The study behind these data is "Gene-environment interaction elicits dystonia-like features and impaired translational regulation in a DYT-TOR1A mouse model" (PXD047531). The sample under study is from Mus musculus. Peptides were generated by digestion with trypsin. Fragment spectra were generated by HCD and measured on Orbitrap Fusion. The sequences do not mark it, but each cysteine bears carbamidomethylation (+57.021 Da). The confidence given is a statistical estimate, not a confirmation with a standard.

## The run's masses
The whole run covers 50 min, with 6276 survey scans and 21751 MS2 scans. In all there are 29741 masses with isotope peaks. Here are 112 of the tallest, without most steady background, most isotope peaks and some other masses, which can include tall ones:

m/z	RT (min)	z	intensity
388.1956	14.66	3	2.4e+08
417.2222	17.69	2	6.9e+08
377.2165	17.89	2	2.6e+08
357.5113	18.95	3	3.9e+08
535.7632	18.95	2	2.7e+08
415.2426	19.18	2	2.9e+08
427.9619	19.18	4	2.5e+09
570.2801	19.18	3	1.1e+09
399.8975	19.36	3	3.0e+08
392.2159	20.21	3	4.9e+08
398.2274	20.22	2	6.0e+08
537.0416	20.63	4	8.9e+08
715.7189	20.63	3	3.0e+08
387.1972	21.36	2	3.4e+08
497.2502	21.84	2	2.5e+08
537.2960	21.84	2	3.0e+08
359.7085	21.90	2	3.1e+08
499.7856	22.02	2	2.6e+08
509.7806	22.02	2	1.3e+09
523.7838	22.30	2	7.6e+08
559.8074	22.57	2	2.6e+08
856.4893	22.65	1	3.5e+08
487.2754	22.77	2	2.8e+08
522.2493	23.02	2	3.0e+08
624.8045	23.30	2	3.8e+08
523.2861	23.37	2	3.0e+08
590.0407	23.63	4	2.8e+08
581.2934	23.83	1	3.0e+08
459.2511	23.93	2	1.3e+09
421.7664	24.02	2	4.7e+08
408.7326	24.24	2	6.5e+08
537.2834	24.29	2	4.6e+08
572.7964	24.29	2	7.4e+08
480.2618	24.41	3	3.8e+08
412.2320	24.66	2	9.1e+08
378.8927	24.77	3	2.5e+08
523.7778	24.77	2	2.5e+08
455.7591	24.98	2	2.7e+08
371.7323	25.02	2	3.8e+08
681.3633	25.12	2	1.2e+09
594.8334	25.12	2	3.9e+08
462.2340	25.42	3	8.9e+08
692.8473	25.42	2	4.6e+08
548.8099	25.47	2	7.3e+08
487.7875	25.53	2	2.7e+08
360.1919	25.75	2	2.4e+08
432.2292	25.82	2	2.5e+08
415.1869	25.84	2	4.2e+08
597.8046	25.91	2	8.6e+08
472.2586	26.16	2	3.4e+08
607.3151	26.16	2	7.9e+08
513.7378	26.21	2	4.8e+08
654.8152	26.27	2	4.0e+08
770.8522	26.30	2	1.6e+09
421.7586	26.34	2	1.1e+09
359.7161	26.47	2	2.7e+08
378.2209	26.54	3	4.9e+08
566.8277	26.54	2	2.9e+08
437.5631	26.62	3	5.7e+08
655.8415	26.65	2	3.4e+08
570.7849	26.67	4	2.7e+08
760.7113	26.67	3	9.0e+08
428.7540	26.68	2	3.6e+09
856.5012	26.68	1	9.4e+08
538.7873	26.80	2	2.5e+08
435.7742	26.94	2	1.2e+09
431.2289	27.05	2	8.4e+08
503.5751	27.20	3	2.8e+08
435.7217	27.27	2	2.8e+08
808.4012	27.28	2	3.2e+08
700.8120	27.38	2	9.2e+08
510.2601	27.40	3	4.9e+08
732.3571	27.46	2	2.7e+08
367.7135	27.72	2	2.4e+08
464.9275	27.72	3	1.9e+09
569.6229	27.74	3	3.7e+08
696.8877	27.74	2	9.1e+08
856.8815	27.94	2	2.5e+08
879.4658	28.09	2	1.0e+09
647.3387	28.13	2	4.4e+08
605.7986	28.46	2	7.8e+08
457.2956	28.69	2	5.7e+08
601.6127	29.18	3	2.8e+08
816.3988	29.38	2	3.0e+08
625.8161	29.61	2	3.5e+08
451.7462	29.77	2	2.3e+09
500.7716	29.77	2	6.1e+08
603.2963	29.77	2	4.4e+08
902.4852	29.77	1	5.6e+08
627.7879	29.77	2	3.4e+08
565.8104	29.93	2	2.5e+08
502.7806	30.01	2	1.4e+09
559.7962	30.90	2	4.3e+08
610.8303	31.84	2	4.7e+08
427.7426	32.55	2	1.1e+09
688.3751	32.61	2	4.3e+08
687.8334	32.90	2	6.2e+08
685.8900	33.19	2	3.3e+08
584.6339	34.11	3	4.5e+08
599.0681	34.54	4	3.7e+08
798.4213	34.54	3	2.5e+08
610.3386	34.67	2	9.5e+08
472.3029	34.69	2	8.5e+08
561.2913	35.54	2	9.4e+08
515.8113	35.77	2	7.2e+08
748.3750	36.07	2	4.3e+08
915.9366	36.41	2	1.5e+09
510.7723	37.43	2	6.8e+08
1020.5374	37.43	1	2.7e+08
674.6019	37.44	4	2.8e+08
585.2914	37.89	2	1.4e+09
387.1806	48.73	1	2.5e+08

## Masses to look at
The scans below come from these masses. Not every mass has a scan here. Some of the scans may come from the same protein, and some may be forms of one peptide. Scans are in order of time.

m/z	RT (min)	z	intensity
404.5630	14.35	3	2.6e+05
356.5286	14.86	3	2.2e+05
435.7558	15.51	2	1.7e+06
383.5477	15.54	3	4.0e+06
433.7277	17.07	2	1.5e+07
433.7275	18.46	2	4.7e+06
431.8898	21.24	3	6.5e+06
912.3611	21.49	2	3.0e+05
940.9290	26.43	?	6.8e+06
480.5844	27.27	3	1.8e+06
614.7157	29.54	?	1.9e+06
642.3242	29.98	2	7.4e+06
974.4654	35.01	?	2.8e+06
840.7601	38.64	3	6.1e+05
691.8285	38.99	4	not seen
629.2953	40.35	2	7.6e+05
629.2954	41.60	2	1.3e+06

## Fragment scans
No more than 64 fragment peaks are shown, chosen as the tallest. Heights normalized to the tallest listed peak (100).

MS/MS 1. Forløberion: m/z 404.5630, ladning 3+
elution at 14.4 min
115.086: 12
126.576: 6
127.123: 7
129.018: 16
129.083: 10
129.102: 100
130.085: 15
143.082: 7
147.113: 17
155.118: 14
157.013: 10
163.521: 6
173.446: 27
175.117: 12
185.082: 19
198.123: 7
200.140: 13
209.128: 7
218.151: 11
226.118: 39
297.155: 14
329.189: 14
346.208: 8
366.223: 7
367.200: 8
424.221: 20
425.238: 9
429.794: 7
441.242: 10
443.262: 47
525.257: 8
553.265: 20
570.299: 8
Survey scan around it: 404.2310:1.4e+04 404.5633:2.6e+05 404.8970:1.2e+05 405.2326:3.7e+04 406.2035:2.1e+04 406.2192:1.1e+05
Annotated peaks: 127.123 is a1, 129.102 is y1-H2O, 130.085 is y1-NH3, 147.113 is y1, 155.118 is b1, 200.140 is y2-H2O, 209.128 is b2-NH3, 218.151 is y2, 297.155 is PQA internal, 346.208 is y3, 367.200 is b4-NH3, 424.221 is b5-NH3, 441.242 is b5, 443.262 is y4, 553.265 is b6-NH3
Leading candidate: [Delta:H(2)C(2)]-KAASGEAKPQAK (fairly confident)

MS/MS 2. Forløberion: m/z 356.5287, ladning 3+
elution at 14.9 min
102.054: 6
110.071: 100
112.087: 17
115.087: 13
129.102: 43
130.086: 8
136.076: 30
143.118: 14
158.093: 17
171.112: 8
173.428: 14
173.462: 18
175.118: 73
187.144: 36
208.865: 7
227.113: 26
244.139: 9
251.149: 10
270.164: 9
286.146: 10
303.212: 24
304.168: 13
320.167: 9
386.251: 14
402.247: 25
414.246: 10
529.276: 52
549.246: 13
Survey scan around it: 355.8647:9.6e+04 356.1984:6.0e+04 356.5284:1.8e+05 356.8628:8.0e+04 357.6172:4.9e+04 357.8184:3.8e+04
Annotated peaks: 110.071 is H immonium, 112.087 is R-NH3 immonium, 143.118 is AV-CO internal, 158.093 is b3²⁺, 171.112 is AV internal, 175.118 is y1, 227.113 is b2-NH3, 244.139 is b2, 286.146 is y2-NH3, 386.251 is a4, 402.247 is y3, 414.246 is b4, 529.276 is b5
Leading candidate: SRAVDHVQR (confident)

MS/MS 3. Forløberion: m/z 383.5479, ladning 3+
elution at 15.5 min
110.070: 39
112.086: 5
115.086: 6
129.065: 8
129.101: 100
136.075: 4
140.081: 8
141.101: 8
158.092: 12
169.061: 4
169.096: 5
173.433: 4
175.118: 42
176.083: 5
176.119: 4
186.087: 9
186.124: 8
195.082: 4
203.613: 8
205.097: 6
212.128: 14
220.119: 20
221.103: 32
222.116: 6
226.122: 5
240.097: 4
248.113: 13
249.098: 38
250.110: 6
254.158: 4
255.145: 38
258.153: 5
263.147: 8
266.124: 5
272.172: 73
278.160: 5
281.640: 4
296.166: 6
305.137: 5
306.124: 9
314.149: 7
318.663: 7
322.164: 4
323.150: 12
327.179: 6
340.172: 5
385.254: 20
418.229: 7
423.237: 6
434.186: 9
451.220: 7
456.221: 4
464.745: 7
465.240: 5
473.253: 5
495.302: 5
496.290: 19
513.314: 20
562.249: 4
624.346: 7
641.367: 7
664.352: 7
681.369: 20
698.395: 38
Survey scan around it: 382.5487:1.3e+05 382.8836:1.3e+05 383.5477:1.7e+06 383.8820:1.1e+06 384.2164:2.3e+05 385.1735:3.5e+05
Annotated peaks: 110.070 is H immonium, 112.086 is R-NH3 immonium, 158.092 is y1-NH3, 169.096 is b2-NH3, 175.118 is y1, 176.119 is y1+i, 186.087 is GQ internal, 186.124 is b2, 226.122 is b4²⁺, 254.158 is y2-H2O, 255.145 is y2-NH3, 266.124 is QH internal, 272.172 is y2, 296.166 is b3-H2O, 318.663 is b6²⁺, 385.254 is y3, 418.229 is y7²⁺, 495.302 is y4-H2O, 496.290 is y4-NH3, 513.314 is y4, 624.346 is y5-NH3, 641.367 is y5, 681.369 is y6-NH3, 698.395 is y6
Leading candidate: GKQHGQQLPR (confident)

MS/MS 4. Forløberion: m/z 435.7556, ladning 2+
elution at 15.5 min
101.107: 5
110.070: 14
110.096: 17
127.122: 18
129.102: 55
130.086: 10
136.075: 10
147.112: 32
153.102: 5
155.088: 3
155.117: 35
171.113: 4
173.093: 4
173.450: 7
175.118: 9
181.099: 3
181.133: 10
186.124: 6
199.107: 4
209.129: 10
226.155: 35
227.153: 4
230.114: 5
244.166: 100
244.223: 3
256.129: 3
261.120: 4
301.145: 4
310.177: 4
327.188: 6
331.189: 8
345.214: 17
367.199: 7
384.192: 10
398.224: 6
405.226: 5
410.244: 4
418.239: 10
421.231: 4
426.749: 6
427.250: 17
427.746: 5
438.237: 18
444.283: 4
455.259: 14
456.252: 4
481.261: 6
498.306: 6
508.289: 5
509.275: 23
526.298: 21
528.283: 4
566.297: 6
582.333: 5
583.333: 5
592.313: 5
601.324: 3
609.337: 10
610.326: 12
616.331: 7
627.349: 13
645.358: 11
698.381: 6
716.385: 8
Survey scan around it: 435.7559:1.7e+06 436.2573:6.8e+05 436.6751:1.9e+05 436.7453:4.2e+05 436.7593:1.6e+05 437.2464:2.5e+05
Annotated peaks: 101.107 is K immonium, 127.122 is a1, 129.102 is y1-H2O, 130.086 is y1-NH3, 147.112 is y1, 155.117 is b1, 171.113 is TP-CO internal, 173.093 is AT internal, 181.099 is TP-H2O internal, 199.107 is TP internal, 209.129 is b2-NH3, 226.155 is b2, 230.114 is ATG internal, 244.166 is y2, 310.177 is b3-NH3, 345.214 is y3, 367.199 is b4-NH3, 426.749 is precursor-H2O²⁺, 427.250 is precursor-NH3²⁺, 438.237 is b5-NH3, 455.259 is b5, 498.306 is a6, 508.289 is b6-H2O, 509.275 is b6-NH3, 526.298 is b6, 609.337 is b7-H2O, 610.326 is b7-NH3, 627.349 is b7, 645.358 is y7, 698.381 is y8-H2O, 716.385 is y8
Leading candidate: [Delta:H(2)C(2)]-KATGAATPK (fairly confident)

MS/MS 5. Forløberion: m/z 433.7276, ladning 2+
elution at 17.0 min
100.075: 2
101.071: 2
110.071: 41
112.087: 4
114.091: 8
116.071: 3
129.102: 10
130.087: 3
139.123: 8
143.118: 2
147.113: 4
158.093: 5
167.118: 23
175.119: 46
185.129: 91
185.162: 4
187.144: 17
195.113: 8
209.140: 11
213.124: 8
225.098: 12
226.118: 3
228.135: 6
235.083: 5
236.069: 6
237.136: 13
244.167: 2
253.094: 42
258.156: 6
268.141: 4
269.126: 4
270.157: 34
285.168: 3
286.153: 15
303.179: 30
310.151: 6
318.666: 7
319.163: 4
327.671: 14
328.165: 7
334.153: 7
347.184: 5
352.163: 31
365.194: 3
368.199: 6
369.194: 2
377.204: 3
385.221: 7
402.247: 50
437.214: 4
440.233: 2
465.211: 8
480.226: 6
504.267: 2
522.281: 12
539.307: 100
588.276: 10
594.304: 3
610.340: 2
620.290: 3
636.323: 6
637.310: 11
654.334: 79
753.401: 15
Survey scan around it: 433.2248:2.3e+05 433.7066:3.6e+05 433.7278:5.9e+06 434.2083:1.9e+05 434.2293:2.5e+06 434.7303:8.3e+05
Relative to scan 2, the neutral mass is about 201.12 Da lighter. Shared peaks include scan 2's y1 and y3. Moved by the same mass: that scan's b4 to 213.124 (b2 here).
Annotated peaks: 101.071 is Q immonium, 110.071 is H immonium, 112.087 is R-NH3 immonium, 158.093 is y1-NH3, 175.119 is y1, 185.129 is a2, 195.113 is b2-H2O, 209.140 is HV-CO internal, 213.124 is b2, 225.098 is DH-CO internal, 228.135 is VQ internal, 237.136 is HV internal, 253.094 is DH internal, 270.157 is y4²⁺, 285.168 is y2-H2O, 286.153 is y2-NH3, 303.179 is y2, 318.666 is y5-H2O²⁺, 327.671 is y5²⁺, 352.163 is VDH internal, 365.194 is HVQ internal, 368.199 is y6-H2O²⁺, 377.204 is y6²⁺, 385.221 is y3-NH3, 402.247 is y3, 437.214 is a4, 465.211 is b4, 522.281 is y4-NH3, 539.307 is y4, 636.323 is y5-H2O, 637.310 is y5-NH3, 654.334 is y5, 753.401 is y6
Leading candidate: [Acetyl]-AVDHVQR (fairly confident)

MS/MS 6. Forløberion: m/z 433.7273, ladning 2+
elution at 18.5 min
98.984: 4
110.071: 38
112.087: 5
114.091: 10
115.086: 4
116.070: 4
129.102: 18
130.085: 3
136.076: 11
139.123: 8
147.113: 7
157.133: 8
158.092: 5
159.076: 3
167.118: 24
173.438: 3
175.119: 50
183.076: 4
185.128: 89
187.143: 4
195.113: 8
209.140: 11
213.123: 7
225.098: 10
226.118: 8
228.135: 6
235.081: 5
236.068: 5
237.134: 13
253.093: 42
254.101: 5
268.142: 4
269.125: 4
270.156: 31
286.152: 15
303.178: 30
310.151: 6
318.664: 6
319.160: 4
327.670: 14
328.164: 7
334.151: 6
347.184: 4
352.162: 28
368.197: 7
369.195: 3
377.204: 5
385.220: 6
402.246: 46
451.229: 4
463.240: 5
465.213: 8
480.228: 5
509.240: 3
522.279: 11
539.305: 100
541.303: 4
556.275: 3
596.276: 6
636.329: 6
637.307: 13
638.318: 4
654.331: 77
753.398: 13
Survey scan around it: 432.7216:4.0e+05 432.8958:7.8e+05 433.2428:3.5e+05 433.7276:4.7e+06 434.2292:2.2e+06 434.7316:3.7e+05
The same precursor as scan 5. The peaks in common include that scan's y2, y3, y4, y4²⁺, y5, y5²⁺, y6 and y6²⁺.
Annotated peaks: 110.071 is H immonium, 112.087 is R-NH3 immonium, 158.092 is y1-NH3, 175.119 is y1, 185.128 is a2, 195.113 is b2-H2O, 209.140 is HV-CO internal, 213.123 is b2, 225.098 is DH-CO internal, 228.135 is VQ internal, 237.134 is HV internal, 253.093 is DH internal, 270.156 is y4²⁺, 286.152 is y2-NH3, 303.178 is y2, 318.664 is y5-H2O²⁺, 319.160 is y5-NH3²⁺, 327.670 is y5²⁺, 352.162 is VDH internal, 368.197 is y6-H2O²⁺, 377.204 is y6²⁺, 385.220 is y3-NH3, 402.246 is y3, 451.229 is VDHV internal, 465.213 is b4, 522.279 is y4-NH3, 539.305 is y4, 637.307 is y5-NH3, 654.331 is y5, 753.398 is y6
Leading candidate: [Acetyl]-AVDHVQR (fairly confident)

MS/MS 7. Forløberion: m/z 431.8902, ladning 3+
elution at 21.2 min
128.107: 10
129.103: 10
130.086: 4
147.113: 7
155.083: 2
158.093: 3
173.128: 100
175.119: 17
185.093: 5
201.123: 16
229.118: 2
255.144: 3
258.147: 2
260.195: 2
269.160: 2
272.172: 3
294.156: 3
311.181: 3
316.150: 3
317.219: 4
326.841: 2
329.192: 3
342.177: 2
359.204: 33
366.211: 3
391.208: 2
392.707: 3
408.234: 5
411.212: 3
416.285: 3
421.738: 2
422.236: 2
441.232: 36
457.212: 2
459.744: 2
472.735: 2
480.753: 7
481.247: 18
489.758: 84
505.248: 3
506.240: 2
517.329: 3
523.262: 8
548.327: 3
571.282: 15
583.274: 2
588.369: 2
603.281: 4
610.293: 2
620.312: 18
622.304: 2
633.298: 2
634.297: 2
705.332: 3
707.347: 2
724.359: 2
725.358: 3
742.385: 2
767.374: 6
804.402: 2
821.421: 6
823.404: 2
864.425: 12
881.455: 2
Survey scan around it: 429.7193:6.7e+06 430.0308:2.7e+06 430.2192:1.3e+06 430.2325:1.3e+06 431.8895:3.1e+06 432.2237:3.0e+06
Annotated peaks: 155.083 is PG internal, 158.093 is y1-NH3, 173.128 is a2, 175.119 is y1, 185.093 is SP internal, 201.123 is b2, 229.118 is LD internal, 255.144 is y2-NH3, 272.172 is y2, 311.181 is PGR internal, 316.150 is b3, 326.841 is y9³⁺, 342.177 is y3-NH3, 359.204 is y3, 392.707 is y7²⁺, 408.234 is PPGR internal, 441.232 is y8²⁺, 480.753 is y9-H2O²⁺, 481.247 is y9-NH3²⁺, 489.758 is y9²⁺, 523.262 is PGRPD internal, 571.282 is y5, 610.293 is PGRPDS internal, 620.312 is PPGRPD internal, 767.374 is y7-NH3, 864.425 is y8-NH3, 881.455 is y8
Leading candidate: SLDPPGRPDSPR (confident)

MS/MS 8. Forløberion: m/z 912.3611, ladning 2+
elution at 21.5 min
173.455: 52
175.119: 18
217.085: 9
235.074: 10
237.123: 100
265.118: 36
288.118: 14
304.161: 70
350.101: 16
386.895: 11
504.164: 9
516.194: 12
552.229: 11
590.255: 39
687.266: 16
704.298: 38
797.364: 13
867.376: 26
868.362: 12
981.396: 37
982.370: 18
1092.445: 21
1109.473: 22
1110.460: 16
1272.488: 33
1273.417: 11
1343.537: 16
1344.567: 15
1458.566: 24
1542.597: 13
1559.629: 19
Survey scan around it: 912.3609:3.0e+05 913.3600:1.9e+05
Annotated peaks: 175.119 is y1, 217.085 is TD internal, 235.074 is AM[Dioxidation] internal, 237.123 is a2, 265.118 is b2, 288.118 is TDA internal, 304.161 is y2, 350.101 is DAM[Dioxidation] internal, 552.229 is b5, 590.255 is y5, 687.266 is y6-NH3, 704.298 is y6, 867.376 is y7, 981.396 is y8, 1092.445 is y9-NH3, 1109.473 is y9, 1272.488 is y10, 1343.537 is y11, 1458.566 is y12, 1542.597 is y13-NH3, 1559.629 is y13
Leading candidate: TYTDAM[Dioxidation]QNYNGNDER (fairly confident)

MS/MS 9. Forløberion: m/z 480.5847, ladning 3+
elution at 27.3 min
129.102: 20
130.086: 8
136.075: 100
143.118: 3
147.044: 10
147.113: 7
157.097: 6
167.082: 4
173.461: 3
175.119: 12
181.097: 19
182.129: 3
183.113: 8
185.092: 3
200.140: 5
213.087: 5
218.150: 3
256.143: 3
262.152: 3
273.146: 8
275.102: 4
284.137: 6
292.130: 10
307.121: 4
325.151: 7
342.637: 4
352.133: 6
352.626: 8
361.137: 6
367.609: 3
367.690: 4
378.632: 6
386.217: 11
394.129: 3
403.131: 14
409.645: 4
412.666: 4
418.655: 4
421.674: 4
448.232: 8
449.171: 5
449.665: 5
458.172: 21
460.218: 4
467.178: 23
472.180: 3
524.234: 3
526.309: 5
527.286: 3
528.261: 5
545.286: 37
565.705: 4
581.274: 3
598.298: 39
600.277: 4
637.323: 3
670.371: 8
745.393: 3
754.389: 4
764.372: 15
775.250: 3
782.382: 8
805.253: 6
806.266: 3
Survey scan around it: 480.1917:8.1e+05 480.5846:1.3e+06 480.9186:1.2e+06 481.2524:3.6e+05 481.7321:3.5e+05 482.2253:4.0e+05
Annotated peaks: 175.119 is y1, 262.152 is y2, 273.146 is y4²⁺, 386.217 is b4, 448.232 is y3, 528.261 is y4-NH3, 545.286 is y4, 581.274 is b6-NH3, 598.298 is b6, 754.389 is a8, 764.372 is b8-H2O, 782.382 is b8
Leading candidate: RASAPDPSIPWSR (confident)

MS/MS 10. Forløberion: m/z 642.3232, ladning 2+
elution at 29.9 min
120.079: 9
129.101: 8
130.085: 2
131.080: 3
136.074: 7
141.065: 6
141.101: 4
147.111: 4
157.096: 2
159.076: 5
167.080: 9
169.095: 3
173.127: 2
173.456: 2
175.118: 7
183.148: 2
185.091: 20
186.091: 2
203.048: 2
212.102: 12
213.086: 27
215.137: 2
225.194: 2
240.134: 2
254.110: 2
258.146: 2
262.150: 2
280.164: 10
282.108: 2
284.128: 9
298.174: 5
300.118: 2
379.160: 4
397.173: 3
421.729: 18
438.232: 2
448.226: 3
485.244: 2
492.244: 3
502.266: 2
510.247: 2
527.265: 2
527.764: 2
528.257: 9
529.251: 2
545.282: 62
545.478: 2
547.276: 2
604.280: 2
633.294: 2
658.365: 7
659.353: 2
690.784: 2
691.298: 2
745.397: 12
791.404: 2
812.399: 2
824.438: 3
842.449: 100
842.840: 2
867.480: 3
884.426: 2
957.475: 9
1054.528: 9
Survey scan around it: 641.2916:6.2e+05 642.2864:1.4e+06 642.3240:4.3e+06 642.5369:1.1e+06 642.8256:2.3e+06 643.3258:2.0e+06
Against scan 9, this peptide measures about 156.10 Da lighter. The peaks in common include that scan's y1, y2, y3 and y4.
Annotated peaks: 131.080 is a2, 141.065 is b2-H2O, 141.101 is AP-CO internal, 157.096 is PS-CO internal, 159.076 is b2, 167.080 is PS-H2O internal, 169.095 is AP internal, 175.118 is y1, 185.091 is PS internal, 212.102 is b3-H2O, 213.086 is PD internal, 262.150 is y2, 280.164 is PSI-H2O internal, 282.108 is DPS-H2O internal, 298.174 is PSI internal, 300.118 is DPS internal, 397.173 is PDPS internal, 421.729 is y7²⁺, 448.226 is y3, 527.265 is y4-H2O, 527.764 is y9²⁺, 528.257 is y4-NH3, 545.282 is y4, 658.365 is y5, 745.397 is y6, 824.438 is y7-H2O, 842.449 is y7, 957.475 is y8, 1054.528 is y9
Leading candidate: ASAPDPSIPWSR (confident)

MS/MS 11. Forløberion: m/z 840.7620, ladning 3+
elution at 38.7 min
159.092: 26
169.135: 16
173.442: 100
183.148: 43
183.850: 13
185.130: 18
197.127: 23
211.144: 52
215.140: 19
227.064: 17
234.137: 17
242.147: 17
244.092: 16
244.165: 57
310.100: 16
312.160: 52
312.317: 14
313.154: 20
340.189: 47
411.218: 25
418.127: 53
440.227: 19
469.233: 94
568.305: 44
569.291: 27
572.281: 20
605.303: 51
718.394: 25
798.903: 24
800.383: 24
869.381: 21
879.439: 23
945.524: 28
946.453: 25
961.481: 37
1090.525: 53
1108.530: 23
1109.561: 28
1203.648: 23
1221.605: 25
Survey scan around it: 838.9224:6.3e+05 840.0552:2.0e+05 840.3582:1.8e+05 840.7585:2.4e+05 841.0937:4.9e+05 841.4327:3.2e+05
Annotated peaks: 183.148 is a2, 211.144 is b2, 340.189 is b3, 469.233 is b4, 568.305 is b5, 569.291 is PVDVAS internal, 879.439 is b8, 1090.525 is y9-H2O, 1108.530 is y9, 1221.605 is y10
Leading candidate: [Delta:H(2)C(2)]-LAEEVPVDVASYLYTGDFHQLK (tentative)

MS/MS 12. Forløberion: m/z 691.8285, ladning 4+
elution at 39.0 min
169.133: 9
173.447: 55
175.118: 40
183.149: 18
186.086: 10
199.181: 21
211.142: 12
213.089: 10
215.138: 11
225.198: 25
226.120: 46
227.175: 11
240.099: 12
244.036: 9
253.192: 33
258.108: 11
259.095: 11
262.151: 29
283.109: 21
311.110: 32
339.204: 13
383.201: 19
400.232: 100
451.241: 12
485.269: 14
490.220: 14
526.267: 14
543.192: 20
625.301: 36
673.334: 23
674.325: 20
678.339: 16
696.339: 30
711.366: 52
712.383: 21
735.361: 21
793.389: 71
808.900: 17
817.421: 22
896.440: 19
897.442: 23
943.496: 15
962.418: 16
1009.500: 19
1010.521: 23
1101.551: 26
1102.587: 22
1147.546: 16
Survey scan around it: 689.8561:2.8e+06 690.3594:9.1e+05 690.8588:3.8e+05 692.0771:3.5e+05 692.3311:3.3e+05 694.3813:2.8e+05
Annotated peaks: none made
Leading candidate: no confident match

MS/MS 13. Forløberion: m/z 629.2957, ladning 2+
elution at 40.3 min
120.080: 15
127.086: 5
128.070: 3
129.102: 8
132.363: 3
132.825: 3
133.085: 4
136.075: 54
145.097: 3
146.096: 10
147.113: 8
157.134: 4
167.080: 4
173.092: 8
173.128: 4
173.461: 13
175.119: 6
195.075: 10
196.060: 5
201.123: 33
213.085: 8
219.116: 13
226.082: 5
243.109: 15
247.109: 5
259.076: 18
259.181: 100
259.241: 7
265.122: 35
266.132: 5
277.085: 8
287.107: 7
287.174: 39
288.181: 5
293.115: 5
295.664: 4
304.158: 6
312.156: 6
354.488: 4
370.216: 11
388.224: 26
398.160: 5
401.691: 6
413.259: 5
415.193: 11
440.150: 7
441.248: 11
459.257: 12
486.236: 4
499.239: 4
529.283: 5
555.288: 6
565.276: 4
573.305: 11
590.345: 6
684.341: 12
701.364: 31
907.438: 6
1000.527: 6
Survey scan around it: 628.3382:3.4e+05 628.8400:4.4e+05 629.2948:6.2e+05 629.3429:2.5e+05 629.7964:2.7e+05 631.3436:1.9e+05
Annotated peaks: 120.080 is F immonium, 136.075 is Y immonium, 145.097 is TA-CO internal, 146.096 is a1, 173.092 is TA internal, 201.123 is y2-CH4SO, 243.109 is NQ internal, 259.076 is EM[Oxidation]-H2O internal, 259.181 is a2, 265.122 is y2, 277.085 is EM[Oxidation] internal, 287.174 is b2, 293.115 is YE internal, 370.216 is b3-H2O, 388.224 is b3, 415.193 is TANQ internal, 440.150 is YEM[Oxidation] internal, 441.248 is b4-H2O, 459.257 is b4, 555.288 is b5-H2O, 573.305 is b5, 684.341 is b6-NH3, 701.364 is b6
Leading candidate: [Delta:H(2)C(2)]-FITANQYEM[Oxidation]V (fairly confident)

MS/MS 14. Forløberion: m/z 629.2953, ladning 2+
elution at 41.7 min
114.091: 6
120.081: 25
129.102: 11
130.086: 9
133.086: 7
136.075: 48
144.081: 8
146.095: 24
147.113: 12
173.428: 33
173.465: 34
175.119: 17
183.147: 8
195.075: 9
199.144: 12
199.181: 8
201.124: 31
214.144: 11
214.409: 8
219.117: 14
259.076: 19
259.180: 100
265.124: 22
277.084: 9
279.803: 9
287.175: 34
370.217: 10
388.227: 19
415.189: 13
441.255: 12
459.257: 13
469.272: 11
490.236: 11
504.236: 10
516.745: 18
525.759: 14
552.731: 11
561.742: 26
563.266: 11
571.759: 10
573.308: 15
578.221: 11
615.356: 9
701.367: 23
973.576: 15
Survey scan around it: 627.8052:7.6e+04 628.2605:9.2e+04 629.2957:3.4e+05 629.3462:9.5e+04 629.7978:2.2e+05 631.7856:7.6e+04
The same precursor as scan 13. Shared peaks include scan 13's b2, b3, b4, b5, b6 and y2.
Annotated peaks: 120.081 is F immonium, 136.075 is Y immonium, 146.095 is a1, 201.124 is y2-CH4SO, 259.180 is a2, 265.124 is y2, 287.175 is b2, 370.217 is b3-H2O, 388.227 is b3, 441.255 is b4-H2O, 459.257 is b4, 573.308 is b5, 701.367 is b6
Leading candidate: [Delta:H(2)C(2)]-FITANQYEM[Oxidation]V (fairly confident)

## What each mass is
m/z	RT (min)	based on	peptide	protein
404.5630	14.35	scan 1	[Delta:H(2)C(2)]-KAASGEAKPQAK	H1-2
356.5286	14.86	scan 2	SRAVDHVQR	Tspan7
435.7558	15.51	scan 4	[Delta:H(2)C(2)]-KATGAATPK	H1-2 (or a close relative)
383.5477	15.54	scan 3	GKQHGQQLPR	Gpr158
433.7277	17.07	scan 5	[Acetyl]-AVDHVQR	Tspan7
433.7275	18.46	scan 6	[Acetyl]-AVDHVQR	Tspan7
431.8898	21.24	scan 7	SLDPPGRPDSPR	Gpr158
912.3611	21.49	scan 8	TYTDAM[Dioxidation]QNYNGNDER	Tspan7
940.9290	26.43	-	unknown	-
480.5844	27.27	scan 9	RASAPDPSIPWSR	Gpr158
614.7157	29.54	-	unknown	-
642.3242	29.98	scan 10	ASAPDPSIPWSR	Gpr158
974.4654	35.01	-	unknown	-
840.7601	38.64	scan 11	[Delta:H(2)C(2)]-LAEEVPVDVASYLYTGDFHQLK (only a guess)	Gpr158, if the peptide is right
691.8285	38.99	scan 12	unknown	-
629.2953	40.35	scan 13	[Delta:H(2)C(2)]-FITANQYEM[Oxidation]V	Tspan7
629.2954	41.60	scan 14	[Delta:H(2)C(2)]-FITANQYEM[Oxidation]V	Tspan7

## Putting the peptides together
- Scans 1 and 4: 2 peptides of Histone H1.2 (H1-2, P15864). These scans cover residues 110-121 and 140-148 of its 212 residues. 1 of the peptides could also come from a close relative.
- Scans 2, 5, 6, 8, 13 and 14: 4 peptides of Tetraspanin-7 (Tspan7, Q62283). These scans cover residues 123-146 and 240-249 of its 249 residues.
- Scans 3, 7, 9 and 10: 4 peptides of Metabotropic glycine receptor (Gpr158, Q8C419). These scans cover residues 25-36 and 42-63 of its 1200 residues. Scan 11 may belong here too.